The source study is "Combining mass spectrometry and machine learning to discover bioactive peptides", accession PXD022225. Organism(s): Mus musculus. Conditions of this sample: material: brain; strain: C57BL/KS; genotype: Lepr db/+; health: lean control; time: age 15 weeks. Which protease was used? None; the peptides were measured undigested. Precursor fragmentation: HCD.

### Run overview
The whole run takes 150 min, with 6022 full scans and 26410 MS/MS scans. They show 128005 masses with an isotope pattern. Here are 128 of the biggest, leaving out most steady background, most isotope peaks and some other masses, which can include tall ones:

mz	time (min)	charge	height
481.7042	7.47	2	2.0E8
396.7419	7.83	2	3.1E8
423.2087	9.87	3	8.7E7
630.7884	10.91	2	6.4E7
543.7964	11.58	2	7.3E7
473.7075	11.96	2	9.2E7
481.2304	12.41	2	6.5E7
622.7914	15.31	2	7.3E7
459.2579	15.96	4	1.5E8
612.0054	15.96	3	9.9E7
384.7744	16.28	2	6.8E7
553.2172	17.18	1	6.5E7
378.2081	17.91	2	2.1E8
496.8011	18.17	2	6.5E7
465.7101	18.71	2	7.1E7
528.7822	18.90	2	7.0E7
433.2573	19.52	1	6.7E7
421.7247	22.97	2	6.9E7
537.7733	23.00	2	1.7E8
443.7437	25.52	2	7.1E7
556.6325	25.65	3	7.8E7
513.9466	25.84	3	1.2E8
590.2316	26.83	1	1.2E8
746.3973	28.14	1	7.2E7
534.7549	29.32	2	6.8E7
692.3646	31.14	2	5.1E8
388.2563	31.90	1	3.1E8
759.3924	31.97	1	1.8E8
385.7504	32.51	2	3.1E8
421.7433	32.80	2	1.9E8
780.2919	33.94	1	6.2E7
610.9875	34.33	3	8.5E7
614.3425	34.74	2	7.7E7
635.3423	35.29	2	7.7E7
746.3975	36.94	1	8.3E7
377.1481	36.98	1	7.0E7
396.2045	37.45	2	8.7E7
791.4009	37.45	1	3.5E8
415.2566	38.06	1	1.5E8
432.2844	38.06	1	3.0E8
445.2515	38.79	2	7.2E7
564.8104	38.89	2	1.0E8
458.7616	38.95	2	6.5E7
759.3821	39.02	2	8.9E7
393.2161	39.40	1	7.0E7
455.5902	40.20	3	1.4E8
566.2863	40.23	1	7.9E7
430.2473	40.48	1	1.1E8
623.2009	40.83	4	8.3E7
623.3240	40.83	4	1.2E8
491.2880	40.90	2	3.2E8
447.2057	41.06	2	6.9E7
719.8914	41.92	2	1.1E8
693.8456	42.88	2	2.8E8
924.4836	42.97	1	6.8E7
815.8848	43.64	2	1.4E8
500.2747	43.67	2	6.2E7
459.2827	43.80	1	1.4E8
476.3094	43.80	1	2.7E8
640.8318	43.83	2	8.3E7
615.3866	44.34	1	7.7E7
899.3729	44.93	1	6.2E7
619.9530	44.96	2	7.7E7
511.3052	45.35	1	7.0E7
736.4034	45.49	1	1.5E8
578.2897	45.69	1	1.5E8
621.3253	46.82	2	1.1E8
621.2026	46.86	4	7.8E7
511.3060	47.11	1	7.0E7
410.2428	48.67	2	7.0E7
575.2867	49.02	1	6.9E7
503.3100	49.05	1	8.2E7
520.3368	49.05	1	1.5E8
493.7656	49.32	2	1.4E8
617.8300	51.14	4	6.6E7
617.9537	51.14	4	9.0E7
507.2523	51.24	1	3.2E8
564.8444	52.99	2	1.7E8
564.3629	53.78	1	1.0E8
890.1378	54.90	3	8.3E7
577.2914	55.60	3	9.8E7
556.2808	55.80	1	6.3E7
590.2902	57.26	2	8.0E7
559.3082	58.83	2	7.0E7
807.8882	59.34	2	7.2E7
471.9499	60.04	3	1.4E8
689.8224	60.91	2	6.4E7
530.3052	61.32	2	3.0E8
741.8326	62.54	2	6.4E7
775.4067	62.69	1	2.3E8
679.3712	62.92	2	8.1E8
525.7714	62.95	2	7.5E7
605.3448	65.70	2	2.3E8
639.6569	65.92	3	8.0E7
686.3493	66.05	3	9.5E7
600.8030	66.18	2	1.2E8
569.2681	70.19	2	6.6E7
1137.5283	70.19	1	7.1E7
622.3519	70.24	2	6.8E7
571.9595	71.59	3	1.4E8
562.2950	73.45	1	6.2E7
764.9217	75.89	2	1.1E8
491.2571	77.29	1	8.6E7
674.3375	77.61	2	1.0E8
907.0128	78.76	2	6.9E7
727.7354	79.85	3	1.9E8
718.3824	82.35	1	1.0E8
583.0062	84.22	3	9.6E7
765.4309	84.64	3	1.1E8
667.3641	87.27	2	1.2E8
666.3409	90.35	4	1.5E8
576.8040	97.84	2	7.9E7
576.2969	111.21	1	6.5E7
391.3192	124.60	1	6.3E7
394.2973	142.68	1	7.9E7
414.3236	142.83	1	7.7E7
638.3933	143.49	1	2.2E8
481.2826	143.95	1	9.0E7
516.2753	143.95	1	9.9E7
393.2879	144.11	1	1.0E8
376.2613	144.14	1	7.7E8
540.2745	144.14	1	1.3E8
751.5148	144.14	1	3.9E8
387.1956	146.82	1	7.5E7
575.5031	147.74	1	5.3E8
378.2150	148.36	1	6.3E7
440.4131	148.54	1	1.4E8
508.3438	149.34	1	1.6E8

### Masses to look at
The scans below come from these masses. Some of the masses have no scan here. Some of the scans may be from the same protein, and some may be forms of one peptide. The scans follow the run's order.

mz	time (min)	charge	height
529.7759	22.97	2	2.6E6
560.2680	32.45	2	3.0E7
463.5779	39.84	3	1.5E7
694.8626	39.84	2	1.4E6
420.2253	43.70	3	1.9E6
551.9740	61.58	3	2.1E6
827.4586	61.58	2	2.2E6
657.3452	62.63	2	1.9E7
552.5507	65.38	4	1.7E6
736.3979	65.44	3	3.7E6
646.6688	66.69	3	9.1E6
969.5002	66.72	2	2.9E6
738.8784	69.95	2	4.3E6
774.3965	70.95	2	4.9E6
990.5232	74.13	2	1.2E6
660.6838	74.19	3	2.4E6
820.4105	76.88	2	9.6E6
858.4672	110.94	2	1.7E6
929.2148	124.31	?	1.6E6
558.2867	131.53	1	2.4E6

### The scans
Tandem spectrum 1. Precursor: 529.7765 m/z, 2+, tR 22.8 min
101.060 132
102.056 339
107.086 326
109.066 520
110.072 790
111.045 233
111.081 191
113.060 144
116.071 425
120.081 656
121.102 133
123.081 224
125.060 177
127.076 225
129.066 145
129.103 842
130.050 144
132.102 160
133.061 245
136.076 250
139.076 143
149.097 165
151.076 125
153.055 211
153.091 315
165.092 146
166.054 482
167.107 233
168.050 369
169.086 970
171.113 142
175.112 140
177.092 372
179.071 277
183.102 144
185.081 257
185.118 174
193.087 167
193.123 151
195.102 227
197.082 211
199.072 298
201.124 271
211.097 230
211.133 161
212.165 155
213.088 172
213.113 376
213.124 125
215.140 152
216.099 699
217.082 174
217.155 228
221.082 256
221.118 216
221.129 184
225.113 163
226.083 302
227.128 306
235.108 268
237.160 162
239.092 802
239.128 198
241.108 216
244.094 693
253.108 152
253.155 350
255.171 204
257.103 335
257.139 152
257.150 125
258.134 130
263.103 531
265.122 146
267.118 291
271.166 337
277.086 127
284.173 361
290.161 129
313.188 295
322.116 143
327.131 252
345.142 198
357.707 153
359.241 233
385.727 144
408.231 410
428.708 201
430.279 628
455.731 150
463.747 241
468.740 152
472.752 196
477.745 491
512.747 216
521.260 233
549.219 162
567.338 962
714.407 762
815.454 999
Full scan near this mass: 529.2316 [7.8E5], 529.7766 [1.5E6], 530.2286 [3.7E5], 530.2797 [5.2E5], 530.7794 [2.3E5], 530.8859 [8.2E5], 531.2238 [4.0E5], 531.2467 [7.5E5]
Peptide candidates:
1. NETFHARLA (high)
Annotated peaks:
m/z 102.056: imm(E)
m/z 110.072: imm(H)
m/z 120.081: imm(F)
m/z 216.099: a(2)
m/z 226.083: b(2)-H2O
m/z 244.094: b(2)
m/z 284.173: y(5)^2
m/z 327.131: b(3)-H2O
m/z 345.142: b(3)
m/z 357.707: y(6)^2
m/z 359.241: y(3)
m/z 408.231: y(7)^2
m/z 428.708: b(7)^2
m/z 430.279: y(4)
m/z 463.747: y(8)-H2O^2
m/z 472.752: y(8)^2
m/z 521.260: parent-NH3^2
m/z 567.338: y(5)
m/z 714.407: y(6)
m/z 815.454: y(7)

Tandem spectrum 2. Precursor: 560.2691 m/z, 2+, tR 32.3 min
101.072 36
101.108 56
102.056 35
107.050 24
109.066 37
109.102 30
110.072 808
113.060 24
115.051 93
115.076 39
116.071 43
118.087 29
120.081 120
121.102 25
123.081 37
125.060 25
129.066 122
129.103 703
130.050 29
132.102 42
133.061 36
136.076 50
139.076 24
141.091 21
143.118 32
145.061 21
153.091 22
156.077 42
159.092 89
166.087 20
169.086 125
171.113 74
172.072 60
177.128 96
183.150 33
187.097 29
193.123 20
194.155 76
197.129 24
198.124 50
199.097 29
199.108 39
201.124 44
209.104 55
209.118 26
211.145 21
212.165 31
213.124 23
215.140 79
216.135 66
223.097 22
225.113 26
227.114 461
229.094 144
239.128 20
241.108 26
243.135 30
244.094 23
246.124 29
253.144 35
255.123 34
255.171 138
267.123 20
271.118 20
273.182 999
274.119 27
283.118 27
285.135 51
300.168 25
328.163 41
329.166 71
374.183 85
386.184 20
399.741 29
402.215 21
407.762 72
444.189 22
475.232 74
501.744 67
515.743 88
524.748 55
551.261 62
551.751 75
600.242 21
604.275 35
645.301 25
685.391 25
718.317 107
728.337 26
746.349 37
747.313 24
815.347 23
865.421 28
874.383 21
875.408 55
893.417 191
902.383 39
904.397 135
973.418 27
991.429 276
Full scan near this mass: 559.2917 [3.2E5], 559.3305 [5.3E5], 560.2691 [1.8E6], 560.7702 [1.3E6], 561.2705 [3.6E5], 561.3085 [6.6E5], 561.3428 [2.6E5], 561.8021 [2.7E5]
Peptide candidates:
1. KSWNETFHA (high)
Annotated peaks:
m/z 101.108: a(1)
m/z 102.056: imm(E)
m/z 110.072: imm(H)
m/z 120.081: imm(F)
m/z 159.092: imm(W)
m/z 198.124: b(2)-H2O
m/z 199.108: b(2)-NH3
m/z 209.104: y(2)-H2O
m/z 216.135: b(2)
m/z 227.114: y(2)
m/z 374.183: y(3)
m/z 386.184: TFH internal
m/z 402.215: b(3)
m/z 444.189: y(7)-NH3^2
m/z 475.232: y(4)
m/z 515.743: b(8)^2
m/z 551.261: parent-H2O^2
m/z 551.751: parent-NH3^2
m/z 604.275: y(5)
m/z 645.301: b(5)
m/z 718.317: y(6)
m/z 728.337: b(6)-H2O
m/z 746.349: b(6)
m/z 865.421: a(7)
m/z 875.408: b(7)-H2O
m/z 893.417: b(7)
m/z 904.397: y(7)
m/z 973.418: y(8)-H2O
m/z 991.429: y(8)

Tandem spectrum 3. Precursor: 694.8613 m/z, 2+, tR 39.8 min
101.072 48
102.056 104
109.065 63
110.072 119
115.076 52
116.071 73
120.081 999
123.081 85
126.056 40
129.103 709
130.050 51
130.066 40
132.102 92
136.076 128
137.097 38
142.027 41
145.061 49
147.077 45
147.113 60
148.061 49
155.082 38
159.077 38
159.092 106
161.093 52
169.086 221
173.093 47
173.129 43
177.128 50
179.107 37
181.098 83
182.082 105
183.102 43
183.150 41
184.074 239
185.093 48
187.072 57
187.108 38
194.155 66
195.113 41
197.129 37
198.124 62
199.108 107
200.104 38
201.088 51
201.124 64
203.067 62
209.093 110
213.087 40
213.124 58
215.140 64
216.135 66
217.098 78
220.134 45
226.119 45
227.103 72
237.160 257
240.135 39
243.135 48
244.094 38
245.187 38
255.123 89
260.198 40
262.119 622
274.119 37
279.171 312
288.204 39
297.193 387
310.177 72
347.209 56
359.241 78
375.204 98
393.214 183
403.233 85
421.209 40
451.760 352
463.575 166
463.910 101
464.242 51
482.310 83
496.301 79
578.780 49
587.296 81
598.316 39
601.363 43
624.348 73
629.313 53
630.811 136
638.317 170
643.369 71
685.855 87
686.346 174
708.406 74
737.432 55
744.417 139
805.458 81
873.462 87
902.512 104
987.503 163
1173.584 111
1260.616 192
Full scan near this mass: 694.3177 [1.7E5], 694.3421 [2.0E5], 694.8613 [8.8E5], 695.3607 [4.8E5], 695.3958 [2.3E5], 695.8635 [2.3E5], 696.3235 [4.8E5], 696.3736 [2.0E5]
Against scan 2, the neutral mass is about 269.18 Da heavier. Shared peaks include scan 2's b(2). Shifted by that mass: that scan's y(2) to 496.301 (y(4) here), y(3) to 643.369 (y(5) here), y(4) to 744.417 (y(6) here), y(5) to 873.462 (y(7) here), y(6) to 987.503 (y(8) here).
Peptide candidates:
1. KSWNETFHARL (high)
Annotated peaks:
m/z 102.056: imm(E)
m/z 110.072: imm(H)
m/z 120.081: imm(F)
m/z 132.102: y(1)
m/z 159.092: imm(W)
m/z 198.124: b(2)-H2O
m/z 199.108: b(2)-NH3
m/z 216.135: b(2)
m/z 288.204: y(2)
m/z 359.241: y(3)
m/z 496.301: y(4)
m/z 578.780: y(9)-NH3^2
m/z 587.296: y(9)^2
m/z 629.313: b(10)^2
m/z 630.811: y(10)^2
m/z 643.369: y(5)
m/z 685.855: parent-H2O^2
m/z 686.346: parent-NH3^2
m/z 744.417: y(6)
m/z 873.462: y(7)
m/z 987.503: y(8)
m/z 1173.584: y(9)
m/z 1260.616: y(10)

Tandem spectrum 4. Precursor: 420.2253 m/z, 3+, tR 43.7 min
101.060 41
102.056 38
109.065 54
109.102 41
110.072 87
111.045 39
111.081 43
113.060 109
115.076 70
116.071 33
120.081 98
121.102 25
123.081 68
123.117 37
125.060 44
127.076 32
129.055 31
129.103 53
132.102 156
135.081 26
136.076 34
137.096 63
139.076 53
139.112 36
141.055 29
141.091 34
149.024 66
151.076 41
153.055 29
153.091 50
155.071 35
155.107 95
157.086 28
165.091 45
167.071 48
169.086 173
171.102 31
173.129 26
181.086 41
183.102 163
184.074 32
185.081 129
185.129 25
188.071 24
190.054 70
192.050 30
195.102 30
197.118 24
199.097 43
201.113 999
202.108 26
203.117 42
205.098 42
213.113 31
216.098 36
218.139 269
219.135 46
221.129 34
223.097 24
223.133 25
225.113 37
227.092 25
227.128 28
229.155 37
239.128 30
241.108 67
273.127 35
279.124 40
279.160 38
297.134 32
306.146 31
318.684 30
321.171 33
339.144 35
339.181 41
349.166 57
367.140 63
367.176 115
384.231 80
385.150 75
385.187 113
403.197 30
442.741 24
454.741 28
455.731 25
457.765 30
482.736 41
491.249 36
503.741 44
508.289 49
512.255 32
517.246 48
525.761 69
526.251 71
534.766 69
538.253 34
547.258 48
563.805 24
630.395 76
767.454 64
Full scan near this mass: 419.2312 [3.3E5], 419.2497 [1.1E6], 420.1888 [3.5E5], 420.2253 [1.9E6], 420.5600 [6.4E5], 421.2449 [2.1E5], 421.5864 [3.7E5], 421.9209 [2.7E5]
Relative to scan 1, this peptide measures about 200.12 Da heavier. Shifted by that mass, divided by the ion's charge: that scan's y(4) to 630.395 (y(6) here), y(5) to 767.454 (y(7) here), y(5)^2 to 384.231 (y(7)^2 here), y(6)^2 to 457.765 (y(8)^2 here), y(7)^2 to 508.289 (y(9)^2 here).
Peptide candidates:
1. NETFHARLASL (fairly high)
Annotated peaks:
m/z 102.056: imm(E)
m/z 110.072: imm(H)
m/z 120.081: imm(F)
m/z 132.102: y(1)
m/z 216.098: a(2)
m/z 219.135: y(2)
m/z 384.231: y(7)^2
m/z 457.765: y(8)^2
m/z 508.289: y(9)^2
m/z 512.255: b(9)-NH3^2
m/z 563.805: y(10)-H2O^2
m/z 630.395: y(6)
m/z 767.454: y(7)

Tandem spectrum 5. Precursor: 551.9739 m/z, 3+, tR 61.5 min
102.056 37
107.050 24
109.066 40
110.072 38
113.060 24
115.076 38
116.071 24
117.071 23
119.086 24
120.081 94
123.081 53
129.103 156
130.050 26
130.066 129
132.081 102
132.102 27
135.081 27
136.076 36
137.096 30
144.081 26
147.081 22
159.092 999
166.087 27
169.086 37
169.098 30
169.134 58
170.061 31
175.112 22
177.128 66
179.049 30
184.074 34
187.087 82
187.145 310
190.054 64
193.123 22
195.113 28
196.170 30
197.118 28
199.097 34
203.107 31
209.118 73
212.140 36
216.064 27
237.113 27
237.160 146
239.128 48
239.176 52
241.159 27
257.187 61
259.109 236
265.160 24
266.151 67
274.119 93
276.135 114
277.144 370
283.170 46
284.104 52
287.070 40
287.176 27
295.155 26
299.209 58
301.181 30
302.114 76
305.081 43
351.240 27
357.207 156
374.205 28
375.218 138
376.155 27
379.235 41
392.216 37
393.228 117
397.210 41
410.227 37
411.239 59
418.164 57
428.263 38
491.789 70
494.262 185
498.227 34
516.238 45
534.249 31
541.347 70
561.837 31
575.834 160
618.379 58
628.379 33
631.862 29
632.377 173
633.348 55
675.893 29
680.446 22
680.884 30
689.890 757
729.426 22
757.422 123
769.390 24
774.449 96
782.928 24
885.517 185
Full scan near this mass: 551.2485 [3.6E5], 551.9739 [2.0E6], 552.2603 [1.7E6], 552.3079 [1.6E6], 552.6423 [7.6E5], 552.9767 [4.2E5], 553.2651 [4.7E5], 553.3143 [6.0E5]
Peptide candidates:
1. RLASLSEKPPAIDWA (high)
Annotated peaks:
m/z 102.056: imm(E)
m/z 159.092: imm(W)
m/z 266.151: PPA internal
m/z 276.135: y(2)
m/z 379.235: PPAI internal
m/z 397.210: PAID internal
m/z 411.239: b(4)-NH3
m/z 428.263: b(4)
m/z 491.789: b(9)^2
m/z 494.262: PPAID internal
m/z 541.347: b(5)
m/z 575.834: b(11)^2
m/z 628.379: b(6)
m/z 632.377: b(12)^2
m/z 680.884: b(13)-H2O^2
m/z 689.890: b(13)^2
m/z 729.426: a(7)
m/z 757.422: b(7)
m/z 769.390: y(7)
m/z 782.928: b(14)^2
m/z 885.517: b(8)

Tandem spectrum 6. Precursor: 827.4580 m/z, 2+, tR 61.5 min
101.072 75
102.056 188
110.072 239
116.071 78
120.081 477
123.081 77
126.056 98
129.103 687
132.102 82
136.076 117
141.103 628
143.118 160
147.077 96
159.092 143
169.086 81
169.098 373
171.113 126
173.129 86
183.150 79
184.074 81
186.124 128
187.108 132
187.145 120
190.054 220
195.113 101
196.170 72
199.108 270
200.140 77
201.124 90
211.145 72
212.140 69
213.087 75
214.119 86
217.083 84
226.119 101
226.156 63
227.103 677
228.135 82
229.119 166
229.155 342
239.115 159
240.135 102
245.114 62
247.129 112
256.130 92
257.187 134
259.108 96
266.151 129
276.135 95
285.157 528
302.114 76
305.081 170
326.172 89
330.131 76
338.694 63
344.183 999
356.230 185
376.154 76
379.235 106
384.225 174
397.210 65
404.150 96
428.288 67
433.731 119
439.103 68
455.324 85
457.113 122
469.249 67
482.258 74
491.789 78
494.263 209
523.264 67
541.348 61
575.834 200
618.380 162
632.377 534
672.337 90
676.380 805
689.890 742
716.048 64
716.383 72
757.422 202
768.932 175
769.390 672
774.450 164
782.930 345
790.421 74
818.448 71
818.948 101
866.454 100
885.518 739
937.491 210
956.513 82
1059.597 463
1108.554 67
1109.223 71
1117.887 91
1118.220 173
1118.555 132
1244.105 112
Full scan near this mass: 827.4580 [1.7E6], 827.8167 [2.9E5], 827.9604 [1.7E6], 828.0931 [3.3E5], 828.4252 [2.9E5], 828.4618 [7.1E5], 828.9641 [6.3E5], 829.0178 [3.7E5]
The same neutral mass as scan 5, in a different charge state and at about the same time. Shared peaks include that scan's b(8), b(9)^2, b(11)^2, b(12)^2, b(13)^2, b(14)^2, y(2) and y(7).
Peptide candidates:
1. RLASLSEKPPAIDWA (high)
Annotated peaks:
m/z 102.056: imm(E)
m/z 159.092: imm(W)
m/z 266.151: PPA internal
m/z 276.135: y(2)
m/z 379.235: PPAI internal
m/z 397.210: PAID internal
m/z 491.789: b(9)^2
m/z 494.263: PPAID internal
m/z 541.348: b(5)
m/z 575.834: b(11)^2
m/z 632.377: b(12)^2
m/z 672.337: y(6)
m/z 689.890: b(13)^2
m/z 757.422: b(7)
m/z 769.390: y(7)
m/z 782.930: b(14)^2
m/z 818.448: parent-H2O^2
m/z 818.948: parent-NH3^2
m/z 885.518: b(8)

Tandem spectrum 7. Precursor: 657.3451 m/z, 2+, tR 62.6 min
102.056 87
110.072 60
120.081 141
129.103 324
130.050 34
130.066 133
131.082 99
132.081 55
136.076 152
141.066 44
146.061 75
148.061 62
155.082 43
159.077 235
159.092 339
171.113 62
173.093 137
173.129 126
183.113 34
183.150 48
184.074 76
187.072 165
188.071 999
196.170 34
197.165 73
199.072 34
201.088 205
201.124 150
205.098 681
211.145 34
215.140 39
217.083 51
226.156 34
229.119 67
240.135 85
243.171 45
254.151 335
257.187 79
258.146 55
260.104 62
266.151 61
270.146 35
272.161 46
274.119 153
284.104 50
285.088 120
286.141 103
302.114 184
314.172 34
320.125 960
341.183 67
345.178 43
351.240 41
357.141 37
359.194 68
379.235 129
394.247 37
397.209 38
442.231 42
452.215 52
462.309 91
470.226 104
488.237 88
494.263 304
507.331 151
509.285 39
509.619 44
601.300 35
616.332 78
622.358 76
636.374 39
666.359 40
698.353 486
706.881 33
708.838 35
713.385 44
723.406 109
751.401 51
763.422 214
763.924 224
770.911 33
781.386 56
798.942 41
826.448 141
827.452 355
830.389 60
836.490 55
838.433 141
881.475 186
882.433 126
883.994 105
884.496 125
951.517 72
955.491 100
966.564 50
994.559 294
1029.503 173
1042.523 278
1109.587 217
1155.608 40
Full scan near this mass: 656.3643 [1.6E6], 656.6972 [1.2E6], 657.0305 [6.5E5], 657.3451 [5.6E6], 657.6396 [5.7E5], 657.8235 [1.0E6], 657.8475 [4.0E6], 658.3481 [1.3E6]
Peptide candidates:
1. ASLSEKPPAIDW (high)
Annotated peaks:
m/z 102.056: imm(E)
m/z 131.082: a(2)
m/z 141.066: b(2)-H2O
m/z 159.077: b(2)
m/z 159.092: imm(W)
m/z 173.129: SL-CO internal
m/z 183.113: SL-H2O internal
m/z 199.072: SE-H2O internal
m/z 201.124: SL internal
m/z 205.098: y(1)
m/z 217.083: SE internal
m/z 226.156: KP internal
m/z 229.119: ID internal
m/z 240.135: EK-H2O internal
m/z 254.151: b(3)-H2O
m/z 258.146: EK internal
m/z 266.151: PPA internal
m/z 272.161: b(3)
m/z 302.114: y(2)-H2O
m/z 320.125: y(2)
m/z 341.183: b(4)-H2O
m/z 345.178: SEK internal
m/z 359.194: b(4)
m/z 379.235: PPAI internal
m/z 394.247: KPPA internal
m/z 397.209: b(8)-NH3^2
m/z 442.231: SEKP internal
m/z 470.226: b(5)-H2O
m/z 488.237: b(5)
m/z 494.263: PPAID internal
m/z 601.300: y(5)
m/z 616.332: b(6)
m/z 698.353: y(6)
m/z 713.385: b(7)
m/z 826.448: y(7)
m/z 881.475: b(9)
m/z 955.491: y(8)
m/z 966.564: a(10)
m/z 994.559: b(10)
m/z 1042.523: y(9)
m/z 1109.587: b(11)
m/z 1155.608: y(10)

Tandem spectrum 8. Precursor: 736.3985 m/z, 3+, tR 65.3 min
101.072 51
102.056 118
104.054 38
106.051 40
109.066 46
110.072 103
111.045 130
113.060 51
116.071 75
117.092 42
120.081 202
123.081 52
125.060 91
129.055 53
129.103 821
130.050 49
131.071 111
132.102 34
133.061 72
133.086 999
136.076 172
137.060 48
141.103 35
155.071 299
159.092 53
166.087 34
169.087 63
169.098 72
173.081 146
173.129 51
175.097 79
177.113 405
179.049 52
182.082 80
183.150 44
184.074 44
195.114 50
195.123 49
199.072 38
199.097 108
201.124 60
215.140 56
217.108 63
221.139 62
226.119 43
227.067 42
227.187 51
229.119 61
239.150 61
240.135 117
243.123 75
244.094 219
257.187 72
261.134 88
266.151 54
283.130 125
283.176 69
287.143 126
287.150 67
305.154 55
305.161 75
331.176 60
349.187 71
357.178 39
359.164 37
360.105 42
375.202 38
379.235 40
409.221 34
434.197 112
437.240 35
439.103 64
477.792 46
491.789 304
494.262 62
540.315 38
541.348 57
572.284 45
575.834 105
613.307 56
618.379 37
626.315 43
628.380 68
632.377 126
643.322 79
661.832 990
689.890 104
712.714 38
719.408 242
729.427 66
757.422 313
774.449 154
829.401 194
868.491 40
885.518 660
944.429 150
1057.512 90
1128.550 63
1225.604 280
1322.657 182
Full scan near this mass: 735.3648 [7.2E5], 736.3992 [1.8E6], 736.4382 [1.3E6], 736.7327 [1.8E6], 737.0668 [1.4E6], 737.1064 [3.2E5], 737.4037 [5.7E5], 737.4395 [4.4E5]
Relative to scan 6, this peptide measures about 553.27 Da heavier. Recurring here: that scan's b(5), b(7), b(8), b(9)^2, b(11)^2, b(12)^2 and b(13)^2. Moved by the same mass: scan 6's y(2) to 829.401 (y(6) here), y(6) to 1225.604 (y(10) here), y(7) to 1322.657 (y(11) here).
Peptide candidates:
1. RLASLSEKPPAIDWAYYRA (high)
Annotated peaks:
m/z 102.056: imm(E)
m/z 136.076: imm(Y)
m/z 159.092: imm(W)
m/z 266.151: PPA internal
m/z 379.235: PPAI internal
m/z 409.221: y(3)
m/z 491.789: b(9)^2
m/z 494.262: PPAID internal
m/z 540.315: b(10)^2
m/z 541.348: b(5)
m/z 572.284: y(4)
m/z 575.834: b(11)^2
m/z 613.307: y(10)^2
m/z 628.380: b(6)
m/z 632.377: b(12)^2
m/z 643.322: y(5)
m/z 661.832: y(11)^2
m/z 689.890: b(13)^2
m/z 729.427: a(7)
m/z 757.422: b(7)
m/z 829.401: y(6)
m/z 868.491: b(8)-NH3
m/z 885.518: b(8)
m/z 944.429: y(7)
m/z 1057.512: y(8)
m/z 1128.550: y(9)
m/z 1225.604: y(10)
m/z 1322.657: y(11)

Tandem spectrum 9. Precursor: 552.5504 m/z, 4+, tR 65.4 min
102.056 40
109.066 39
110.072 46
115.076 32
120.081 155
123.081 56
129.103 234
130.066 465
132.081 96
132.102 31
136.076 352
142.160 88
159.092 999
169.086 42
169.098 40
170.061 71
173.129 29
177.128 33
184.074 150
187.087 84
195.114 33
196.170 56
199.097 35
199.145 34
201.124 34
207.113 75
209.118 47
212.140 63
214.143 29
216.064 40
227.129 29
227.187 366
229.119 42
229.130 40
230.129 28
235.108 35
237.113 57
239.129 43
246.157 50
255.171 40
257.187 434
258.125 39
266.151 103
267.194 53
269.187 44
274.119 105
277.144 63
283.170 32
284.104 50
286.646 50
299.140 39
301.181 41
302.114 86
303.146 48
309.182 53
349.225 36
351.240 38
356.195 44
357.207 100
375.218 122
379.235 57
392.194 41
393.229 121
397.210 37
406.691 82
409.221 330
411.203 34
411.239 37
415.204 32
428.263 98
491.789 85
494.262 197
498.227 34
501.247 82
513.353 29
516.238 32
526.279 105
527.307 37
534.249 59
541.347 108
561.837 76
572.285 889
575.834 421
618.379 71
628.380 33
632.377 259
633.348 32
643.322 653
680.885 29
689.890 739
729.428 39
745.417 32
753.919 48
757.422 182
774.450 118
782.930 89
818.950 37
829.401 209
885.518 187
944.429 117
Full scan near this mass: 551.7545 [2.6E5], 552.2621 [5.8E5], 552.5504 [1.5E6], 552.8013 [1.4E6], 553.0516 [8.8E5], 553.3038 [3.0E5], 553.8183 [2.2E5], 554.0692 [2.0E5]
The same neutral mass as scan 8, in a different charge state and at about the same time. Shared peaks include scan 8's b(11)^2, b(12)^2, b(13)^2, y(3), y(4), y(5), y(6) and y(7).
Peptide candidates:
1. RLASLSEKPPAIDWAYYRA (high)
Annotated peaks:
m/z 102.056: imm(E)
m/z 136.076: imm(Y)
m/z 159.092: imm(W)
m/z 169.098: PA internal
m/z 173.129: SL-CO internal
m/z 195.114: PP internal
m/z 201.124: SL internal
m/z 207.113: AY-CO internal
m/z 229.119: ID internal
m/z 229.130: y(2)-NH3
m/z 230.129: WA-CO internal
m/z 235.108: AY internal
m/z 246.157: y(2)
m/z 258.125: WA internal
m/z 266.151: PPA internal
m/z 274.119: DW-CO internal
m/z 286.646: y(4)^2
m/z 302.114: DW internal
m/z 379.235: PPAI internal
m/z 392.194: y(3)-NH3
m/z 397.210: PAID internal
m/z 406.691: y(6)-NH3^2
m/z 409.221: y(3)
m/z 411.239: b(4)-NH3
m/z 415.204: y(6)^2
m/z 428.263: b(4)
m/z 491.789: b(9)^2
m/z 494.262: PPAID internal
m/z 513.353: a(5)
m/z 541.347: b(5)
m/z 572.285: y(4)
m/z 575.834: b(11)^2
m/z 628.380: b(6)
m/z 632.377: b(12)^2
m/z 643.322: y(5)
m/z 680.885: b(13)-H2O^2
m/z 689.890: b(13)^2
m/z 729.428: a(7)
m/z 757.422: b(7)
m/z 782.930: b(14)^2
m/z 829.401: y(6)
m/z 885.518: b(8)
m/z 944.429: y(7)

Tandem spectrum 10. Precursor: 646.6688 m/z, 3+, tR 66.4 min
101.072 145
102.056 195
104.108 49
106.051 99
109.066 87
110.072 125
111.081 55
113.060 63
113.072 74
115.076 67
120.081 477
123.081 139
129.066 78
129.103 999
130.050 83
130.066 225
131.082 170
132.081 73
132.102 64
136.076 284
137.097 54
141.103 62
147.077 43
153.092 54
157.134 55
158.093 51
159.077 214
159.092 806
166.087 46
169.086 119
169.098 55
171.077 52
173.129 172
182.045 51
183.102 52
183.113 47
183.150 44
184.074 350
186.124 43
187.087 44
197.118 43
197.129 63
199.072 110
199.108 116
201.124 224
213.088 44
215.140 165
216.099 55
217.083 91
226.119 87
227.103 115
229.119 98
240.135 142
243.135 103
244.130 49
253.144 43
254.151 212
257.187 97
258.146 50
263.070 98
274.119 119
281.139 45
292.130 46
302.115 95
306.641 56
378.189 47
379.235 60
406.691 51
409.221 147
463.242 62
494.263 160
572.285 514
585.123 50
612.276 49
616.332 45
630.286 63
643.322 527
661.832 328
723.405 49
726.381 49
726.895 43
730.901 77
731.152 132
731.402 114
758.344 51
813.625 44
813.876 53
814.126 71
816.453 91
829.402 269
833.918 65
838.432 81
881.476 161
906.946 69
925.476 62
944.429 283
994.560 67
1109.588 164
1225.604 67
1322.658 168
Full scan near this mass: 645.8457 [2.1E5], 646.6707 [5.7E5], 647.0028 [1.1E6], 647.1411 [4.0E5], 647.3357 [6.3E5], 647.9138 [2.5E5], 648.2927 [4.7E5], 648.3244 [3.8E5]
Relative to scan 9, this peptide measures about 269.19 Da lighter. Shared peaks include scan 9's y(3), y(4), y(5), y(6) and y(7). Shifted by that mass: that scan's b(4) to 159.077 (b(2) here), b(8) to 616.332 (b(6) here).
Peptide candidates:
1. ASLSEKPPAIDWAYYRA (high)
Annotated peaks:
m/z 102.056: imm(E)
m/z 131.082: a(2)
m/z 136.076: imm(Y)
m/z 159.077: b(2)
m/z 159.092: imm(W)
m/z 254.151: b(3)-H2O
m/z 379.235: PPAI internal
m/z 406.691: y(6)-NH3^2
m/z 409.221: y(3)
m/z 494.263: PPAID internal
m/z 572.285: y(4)
m/z 616.332: b(6)
m/z 643.322: y(5)
m/z 661.832: y(11)^2
m/z 829.402: y(6)
m/z 833.918: y(14)^2
m/z 881.476: b(9)
m/z 944.429: y(7)
m/z 994.560: b(10)
m/z 1109.588: b(11)
m/z 1225.604: y(10)
m/z 1322.658: y(11)

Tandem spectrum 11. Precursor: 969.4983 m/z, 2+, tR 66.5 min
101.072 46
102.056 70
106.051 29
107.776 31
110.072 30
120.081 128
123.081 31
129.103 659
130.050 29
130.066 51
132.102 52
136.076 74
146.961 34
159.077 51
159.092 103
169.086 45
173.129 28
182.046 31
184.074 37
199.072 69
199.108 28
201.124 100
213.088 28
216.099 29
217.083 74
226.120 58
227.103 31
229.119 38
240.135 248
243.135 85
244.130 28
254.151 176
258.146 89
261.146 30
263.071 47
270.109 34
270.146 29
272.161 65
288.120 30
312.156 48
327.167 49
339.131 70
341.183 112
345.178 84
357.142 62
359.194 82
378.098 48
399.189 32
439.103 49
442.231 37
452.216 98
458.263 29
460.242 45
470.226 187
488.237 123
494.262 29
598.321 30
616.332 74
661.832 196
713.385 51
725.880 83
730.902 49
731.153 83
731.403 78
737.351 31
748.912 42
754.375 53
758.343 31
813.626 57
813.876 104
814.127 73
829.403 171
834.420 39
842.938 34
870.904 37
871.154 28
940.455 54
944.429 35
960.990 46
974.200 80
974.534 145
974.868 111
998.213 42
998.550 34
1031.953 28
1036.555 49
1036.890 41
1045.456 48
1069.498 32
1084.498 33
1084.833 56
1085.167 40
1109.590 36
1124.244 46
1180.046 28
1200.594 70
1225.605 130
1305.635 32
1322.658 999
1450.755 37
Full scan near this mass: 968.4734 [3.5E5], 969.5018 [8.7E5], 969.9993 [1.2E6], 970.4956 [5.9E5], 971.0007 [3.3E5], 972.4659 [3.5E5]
Same neutral mass as scan 10, at another charge and at about the same time. Shared peaks include scan 10's b(2), b(6), b(11), y(6), y(7), y(10), y(11) and y(11)^2.
Peptide candidates:
1. ASLSEKPPAIDWAYYRA (high)
Annotated peaks:
m/z 102.056: imm(E)
m/z 136.076: imm(Y)
m/z 159.077: b(2)
m/z 159.092: imm(W)
m/z 254.151: b(3)-H2O
m/z 272.161: b(3)
m/z 327.167: SEK-H2O internal
m/z 341.183: b(4)-H2O
m/z 345.178: SEK internal
m/z 359.194: b(4)
m/z 442.231: SEKP internal
m/z 458.263: LSEK internal
m/z 460.242: a(5)
m/z 470.226: b(5)-H2O
m/z 488.237: b(5)
m/z 494.262: PPAID internal
m/z 598.321: b(6)-H2O
m/z 616.332: b(6)
m/z 661.832: y(11)^2
m/z 713.385: b(7)
m/z 725.880: y(12)^2
m/z 829.403: y(6)
m/z 944.429: y(7)
m/z 960.990: parent-NH3^2
m/z 1109.590: b(11)
m/z 1225.605: y(10)
m/z 1305.635: y(11)-NH3
m/z 1322.658: y(11)
m/z 1450.755: y(12)

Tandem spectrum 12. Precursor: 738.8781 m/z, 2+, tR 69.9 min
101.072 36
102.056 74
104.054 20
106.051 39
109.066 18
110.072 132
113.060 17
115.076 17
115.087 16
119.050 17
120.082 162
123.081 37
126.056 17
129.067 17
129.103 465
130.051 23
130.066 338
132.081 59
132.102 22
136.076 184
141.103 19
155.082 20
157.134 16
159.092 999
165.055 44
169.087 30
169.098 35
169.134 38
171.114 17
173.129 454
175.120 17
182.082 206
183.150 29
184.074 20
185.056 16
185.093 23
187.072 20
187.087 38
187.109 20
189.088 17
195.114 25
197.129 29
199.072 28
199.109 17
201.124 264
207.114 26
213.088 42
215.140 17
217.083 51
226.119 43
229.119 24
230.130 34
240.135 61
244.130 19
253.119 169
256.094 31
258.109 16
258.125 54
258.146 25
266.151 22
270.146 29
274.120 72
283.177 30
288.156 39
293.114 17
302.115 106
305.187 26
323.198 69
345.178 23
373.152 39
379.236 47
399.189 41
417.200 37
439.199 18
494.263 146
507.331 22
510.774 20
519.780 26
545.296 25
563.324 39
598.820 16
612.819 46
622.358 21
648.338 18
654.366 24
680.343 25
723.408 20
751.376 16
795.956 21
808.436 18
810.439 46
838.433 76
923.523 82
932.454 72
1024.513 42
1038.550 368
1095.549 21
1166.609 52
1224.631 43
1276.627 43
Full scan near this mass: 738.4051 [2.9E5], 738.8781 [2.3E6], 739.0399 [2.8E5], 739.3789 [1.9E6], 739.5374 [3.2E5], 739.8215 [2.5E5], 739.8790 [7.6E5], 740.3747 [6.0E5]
Peptide candidates:
1. SLSEKPPAIDWAY (high)
Annotated peaks:
m/z 102.056: imm(E)
m/z 136.076: imm(Y)
m/z 141.103: PA-CO internal
m/z 159.092: imm(W)
m/z 169.098: PA internal
m/z 173.129: a(2)
m/z 182.082: y(1)
m/z 189.088: SE-CO internal
m/z 195.114: PP internal
m/z 199.072: SE-H2O internal
m/z 201.124: b(2)
m/z 217.083: SE internal
m/z 229.119: ID internal
m/z 230.130: WA-CO internal
m/z 240.135: EK-H2O internal
m/z 253.119: y(2)
m/z 258.125: WA internal
m/z 258.146: EK internal
m/z 266.151: PPA internal
m/z 270.146: b(3)-H2O
m/z 274.120: DW-CO internal
m/z 288.156: b(3)
m/z 302.115: DW internal
m/z 345.178: SEK internal
m/z 373.152: DWA internal
m/z 379.236: PPAI internal
m/z 399.189: b(4)-H2O
m/z 417.200: b(4)
m/z 439.199: y(3)
m/z 494.263: PPAID internal
m/z 510.774: b(10)-H2O^2
m/z 519.780: b(10)^2
m/z 545.296: b(5)
m/z 612.819: b(11)^2
m/z 648.338: b(12)^2
m/z 680.343: PPAIDW internal
m/z 810.439: b(8)
m/z 923.523: b(9)
m/z 932.454: y(8)
m/z 1038.550: b(10)
m/z 1224.631: b(11)
m/z 1276.627: y(11)

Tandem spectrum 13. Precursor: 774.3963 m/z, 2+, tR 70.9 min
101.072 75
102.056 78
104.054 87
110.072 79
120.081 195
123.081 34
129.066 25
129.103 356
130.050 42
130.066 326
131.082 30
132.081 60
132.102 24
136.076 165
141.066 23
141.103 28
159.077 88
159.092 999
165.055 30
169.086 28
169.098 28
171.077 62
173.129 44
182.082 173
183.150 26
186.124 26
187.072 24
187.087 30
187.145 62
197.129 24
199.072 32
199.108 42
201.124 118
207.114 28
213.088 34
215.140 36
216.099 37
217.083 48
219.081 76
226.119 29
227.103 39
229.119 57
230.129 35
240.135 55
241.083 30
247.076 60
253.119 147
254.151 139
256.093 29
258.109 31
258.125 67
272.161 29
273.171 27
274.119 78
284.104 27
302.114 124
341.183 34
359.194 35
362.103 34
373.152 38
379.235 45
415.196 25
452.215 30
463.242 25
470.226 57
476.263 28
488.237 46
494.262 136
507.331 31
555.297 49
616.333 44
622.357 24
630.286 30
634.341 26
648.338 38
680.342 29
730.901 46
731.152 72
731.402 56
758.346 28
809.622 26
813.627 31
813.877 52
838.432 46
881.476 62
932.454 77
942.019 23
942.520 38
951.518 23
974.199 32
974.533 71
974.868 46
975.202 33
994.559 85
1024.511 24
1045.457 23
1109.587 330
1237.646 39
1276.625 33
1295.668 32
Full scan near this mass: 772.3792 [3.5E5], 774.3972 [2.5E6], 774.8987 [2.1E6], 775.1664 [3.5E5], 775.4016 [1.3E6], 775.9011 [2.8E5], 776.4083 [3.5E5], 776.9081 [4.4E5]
Compared with scan 12, this peptide measures about 71.04 Da heavier. Recurring here: that scan's y(1), y(2), y(8) and y(11). Shifted by that mass: scan 12's b(2) to 272.161 (b(3) here), b(3) to 359.194 (b(4) here), b(4) to 488.237 (b(5) here), b(5) to 616.333 (b(6) here), b(8) to 881.476 (b(9) here).
Peptide candidates:
1. ASLSEKPPAIDWAY (high)
Annotated peaks:
m/z 102.056: imm(E)
m/z 131.082: a(2)
m/z 136.076: imm(Y)
m/z 141.066: b(2)-H2O
m/z 159.077: b(2)
m/z 159.092: imm(W)
m/z 182.082: y(1)
m/z 253.119: y(2)
m/z 254.151: b(3)-H2O
m/z 272.161: b(3)
m/z 341.183: b(4)-H2O
m/z 359.194: b(4)
m/z 373.152: DWA internal
m/z 379.235: PPAI internal
m/z 415.196: IDW internal
m/z 470.226: b(5)-H2O
m/z 488.237: b(5)
m/z 494.262: PPAID internal
m/z 555.297: b(11)^2
m/z 616.333: b(6)
m/z 648.338: b(12)^2
m/z 680.342: PPAIDW internal
m/z 881.476: b(9)
m/z 932.454: y(8)
m/z 994.559: b(10)
m/z 1109.587: b(11)
m/z 1276.625: y(11)
m/z 1295.668: b(12)

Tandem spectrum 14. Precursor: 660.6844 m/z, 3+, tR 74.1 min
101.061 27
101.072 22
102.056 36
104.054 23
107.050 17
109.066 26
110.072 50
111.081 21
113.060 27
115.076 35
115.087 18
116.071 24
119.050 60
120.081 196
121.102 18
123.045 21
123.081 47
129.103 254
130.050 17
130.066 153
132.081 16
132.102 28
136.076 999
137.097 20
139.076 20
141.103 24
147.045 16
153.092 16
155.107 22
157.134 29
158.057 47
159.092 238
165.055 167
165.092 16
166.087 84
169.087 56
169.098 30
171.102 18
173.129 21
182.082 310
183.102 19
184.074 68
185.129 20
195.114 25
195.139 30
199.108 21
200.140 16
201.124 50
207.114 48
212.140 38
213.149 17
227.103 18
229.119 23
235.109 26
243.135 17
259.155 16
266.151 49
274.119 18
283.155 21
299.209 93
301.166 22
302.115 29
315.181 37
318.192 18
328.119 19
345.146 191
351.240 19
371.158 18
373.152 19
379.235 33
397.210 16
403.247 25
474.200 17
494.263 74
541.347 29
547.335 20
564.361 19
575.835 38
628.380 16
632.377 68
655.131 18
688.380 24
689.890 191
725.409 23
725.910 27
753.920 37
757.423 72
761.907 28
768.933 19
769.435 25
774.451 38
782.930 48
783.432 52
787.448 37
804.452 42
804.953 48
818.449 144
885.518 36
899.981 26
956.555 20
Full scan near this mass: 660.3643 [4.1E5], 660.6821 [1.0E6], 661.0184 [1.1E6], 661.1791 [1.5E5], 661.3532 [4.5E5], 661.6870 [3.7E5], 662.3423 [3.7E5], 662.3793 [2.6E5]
Against scan 9, the neutral mass is about 227.14 Da lighter. The peaks in common include scan 9's b(5), b(6), b(7), b(8), b(11)^2, b(12)^2, b(13)^2 and b(14)^2. Shifted by that mass: that scan's y(3) to 182.082 (y(1) here), y(4) to 345.146 (y(2) here).
Peptide candidates:
1. RLASLSEKPPAIDWAYY (high)
Annotated peaks:
m/z 102.056: imm(E)
m/z 136.076: imm(Y)
m/z 141.103: PA-CO internal
m/z 157.134: LA-CO internal
m/z 159.092: imm(W)
m/z 169.098: PA internal
m/z 173.129: SL-CO internal
m/z 182.082: y(1)
m/z 185.129: LA internal
m/z 195.114: PP internal
m/z 201.124: SL internal
m/z 207.114: AY-CO internal
m/z 229.119: ID internal
m/z 235.109: AY internal
m/z 266.151: PPA internal
m/z 274.119: DW-CO internal
m/z 302.115: DW internal
m/z 345.146: y(2)
m/z 373.152: DWA internal
m/z 379.235: PPAI internal
m/z 397.210: PAID internal
m/z 494.263: PPAID internal
m/z 541.347: b(5)
m/z 575.835: b(11)^2
m/z 628.380: b(6)
m/z 632.377: b(12)^2
m/z 689.890: b(13)^2
m/z 757.423: b(7)
m/z 782.930: b(14)^2
m/z 783.432: b(14)^2 isotope
m/z 818.449: b(15)^2
m/z 885.518: b(8)
m/z 899.981: b(16)^2

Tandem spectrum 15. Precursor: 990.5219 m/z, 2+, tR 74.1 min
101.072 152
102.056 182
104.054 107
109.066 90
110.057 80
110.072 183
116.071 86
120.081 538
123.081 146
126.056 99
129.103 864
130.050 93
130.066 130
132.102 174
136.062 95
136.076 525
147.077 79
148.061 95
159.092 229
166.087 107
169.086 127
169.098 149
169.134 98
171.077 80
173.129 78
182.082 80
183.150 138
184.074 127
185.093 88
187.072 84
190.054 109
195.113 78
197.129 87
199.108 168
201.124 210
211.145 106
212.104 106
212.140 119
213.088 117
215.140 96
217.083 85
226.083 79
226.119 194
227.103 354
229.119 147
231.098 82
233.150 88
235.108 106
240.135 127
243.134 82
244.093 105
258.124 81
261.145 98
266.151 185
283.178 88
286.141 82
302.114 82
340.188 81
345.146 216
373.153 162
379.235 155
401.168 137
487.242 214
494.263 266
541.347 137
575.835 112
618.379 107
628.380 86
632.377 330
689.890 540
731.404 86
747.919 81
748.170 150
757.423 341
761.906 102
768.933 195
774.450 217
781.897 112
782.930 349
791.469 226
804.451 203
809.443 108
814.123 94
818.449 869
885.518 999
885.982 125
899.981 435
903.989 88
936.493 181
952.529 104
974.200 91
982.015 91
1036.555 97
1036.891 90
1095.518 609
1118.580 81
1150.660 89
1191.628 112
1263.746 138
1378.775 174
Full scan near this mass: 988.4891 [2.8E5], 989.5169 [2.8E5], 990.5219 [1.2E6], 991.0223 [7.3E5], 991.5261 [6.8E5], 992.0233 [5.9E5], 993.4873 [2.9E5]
The same neutral mass as scan 14, at another charge and at about the same time. Shared peaks include that scan's b(11)^2, b(12)^2, b(13)^2, b(14)^2, b(15)^2, b(16)^2, y(1) and y(2).
Peptide candidates:
1. RLASLSEKPPAIDWAYY (high)
Annotated peaks:
m/z 102.056: imm(E)
m/z 136.076: imm(Y)
m/z 159.092: imm(W)
m/z 182.082: y(1)
m/z 266.151: PPA internal
m/z 345.146: y(2)
m/z 373.153: DWA internal
m/z 379.235: PPAI internal
m/z 494.263: PPAID internal
m/z 541.347: b(5)
m/z 575.835: b(11)^2
m/z 628.380: b(6)
m/z 632.377: b(12)^2
m/z 689.890: b(13)^2
m/z 757.423: b(7)
m/z 782.930: b(14)^2
m/z 809.443: b(15)-H2O^2
m/z 818.449: b(15)^2
m/z 885.518: b(8)
m/z 899.981: b(16)^2
m/z 1095.518: y(9)
m/z 1150.660: b(11)
m/z 1263.746: b(12)
m/z 1378.775: b(13)

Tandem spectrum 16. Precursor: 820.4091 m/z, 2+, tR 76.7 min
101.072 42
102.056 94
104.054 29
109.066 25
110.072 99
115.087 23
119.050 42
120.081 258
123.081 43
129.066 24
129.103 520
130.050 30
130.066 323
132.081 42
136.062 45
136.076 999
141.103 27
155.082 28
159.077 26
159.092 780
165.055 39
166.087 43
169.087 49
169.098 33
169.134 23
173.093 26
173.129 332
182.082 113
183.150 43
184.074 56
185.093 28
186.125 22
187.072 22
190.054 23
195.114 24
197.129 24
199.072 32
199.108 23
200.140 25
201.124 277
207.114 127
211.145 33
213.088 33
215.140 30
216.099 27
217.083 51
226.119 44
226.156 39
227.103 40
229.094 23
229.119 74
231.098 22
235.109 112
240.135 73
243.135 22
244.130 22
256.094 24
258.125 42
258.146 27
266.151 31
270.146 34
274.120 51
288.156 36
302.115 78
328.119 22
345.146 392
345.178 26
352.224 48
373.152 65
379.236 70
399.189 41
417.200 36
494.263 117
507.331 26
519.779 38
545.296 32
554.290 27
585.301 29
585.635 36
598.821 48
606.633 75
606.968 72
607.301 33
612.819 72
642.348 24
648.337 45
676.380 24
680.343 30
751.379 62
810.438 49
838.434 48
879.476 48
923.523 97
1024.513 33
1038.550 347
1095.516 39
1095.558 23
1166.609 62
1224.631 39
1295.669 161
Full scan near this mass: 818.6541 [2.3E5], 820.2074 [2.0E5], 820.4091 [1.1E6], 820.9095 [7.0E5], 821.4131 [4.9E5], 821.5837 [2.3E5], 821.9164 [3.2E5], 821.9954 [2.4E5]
Compared with scan 12, this peptide measures about 163.06 Da heavier. The peaks in common include scan 12's b(8), b(9), b(10), b(10)^2, b(11), b(11)^2, b(12)^2 and y(1). Shifted by that mass: that scan's y(8) to 1095.516 (y(9) here).
Peptide candidates:
1. SLSEKPPAIDWAYY (high)
Annotated peaks:
m/z 102.056: imm(E)
m/z 136.076: imm(Y)
m/z 141.103: PA-CO internal
m/z 159.092: imm(W)
m/z 169.098: PA internal
m/z 173.129: a(2)
m/z 182.082: y(1)
m/z 195.114: PP internal
m/z 199.072: SE-H2O internal
m/z 201.124: b(2)
m/z 207.114: AY-CO internal
m/z 217.083: SE internal
m/z 226.156: KP internal
m/z 229.119: ID internal
m/z 235.109: AY internal
m/z 240.135: EK-H2O internal
m/z 258.125: WA internal
m/z 258.146: EK internal
m/z 266.151: PPA internal
m/z 270.146: b(3)-H2O
m/z 274.120: DW-CO internal
m/z 288.156: b(3)
m/z 302.115: DW internal
m/z 345.146: y(2)
m/z 345.178: SEK internal
m/z 373.152: DWA internal
m/z 379.236: PPAI internal
m/z 399.189: b(4)-H2O
m/z 417.200: b(4)
m/z 494.263: PPAID internal
m/z 519.779: b(10)^2
m/z 545.296: b(5)
m/z 612.819: b(11)^2
m/z 642.348: b(6)
m/z 648.337: b(12)^2
m/z 680.343: PPAIDW internal
m/z 810.438: b(8)
m/z 923.523: b(9)
m/z 1038.550: b(10)
m/z 1095.516: y(9)
m/z 1224.631: b(11)
m/z 1295.669: b(12)

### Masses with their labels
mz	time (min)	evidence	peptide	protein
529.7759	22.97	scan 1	NETFHARLA	Atp5pd
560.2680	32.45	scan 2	KSWNETFHA	Atp5pd
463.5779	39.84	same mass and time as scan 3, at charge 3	KSWNETFHARL	Atp5pd
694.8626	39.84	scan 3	KSWNETFHARL	Atp5pd
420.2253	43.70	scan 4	NETFHARLASL	Atp5pd
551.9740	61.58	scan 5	RLASLSEKPPAIDWA	Atp5pd
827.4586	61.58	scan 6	RLASLSEKPPAIDWA	Atp5pd
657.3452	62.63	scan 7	ASLSEKPPAIDW	Atp5pd
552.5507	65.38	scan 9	RLASLSEKPPAIDWAYYRA	Atp5pd
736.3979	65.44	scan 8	RLASLSEKPPAIDWAYYRA	Atp5pd
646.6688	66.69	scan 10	ASLSEKPPAIDWAYYRA	Atp5pd
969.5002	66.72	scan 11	ASLSEKPPAIDWAYYRA	Atp5pd
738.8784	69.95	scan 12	SLSEKPPAIDWAY	Atp5pd
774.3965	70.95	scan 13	ASLSEKPPAIDWAY	Atp5pd
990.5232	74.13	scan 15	RLASLSEKPPAIDWAYY	Atp5pd
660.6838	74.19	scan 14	RLASLSEKPPAIDWAYY	Atp5pd
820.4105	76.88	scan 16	SLSEKPPAIDWAYY	Atp5pd
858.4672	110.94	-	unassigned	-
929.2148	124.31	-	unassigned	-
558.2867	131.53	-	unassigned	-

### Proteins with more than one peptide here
- Scans 1, 2, 3, 4, 5, 6, 7, 8, 9, 10, 11, 12, 13, 14, 15 and 16: 12 peptides of ATP synthase peripheral stalk subunit d, mitochondrial (Atp5pd, Q9DCX2). These scans cover residues 32-59 of its 161 residues.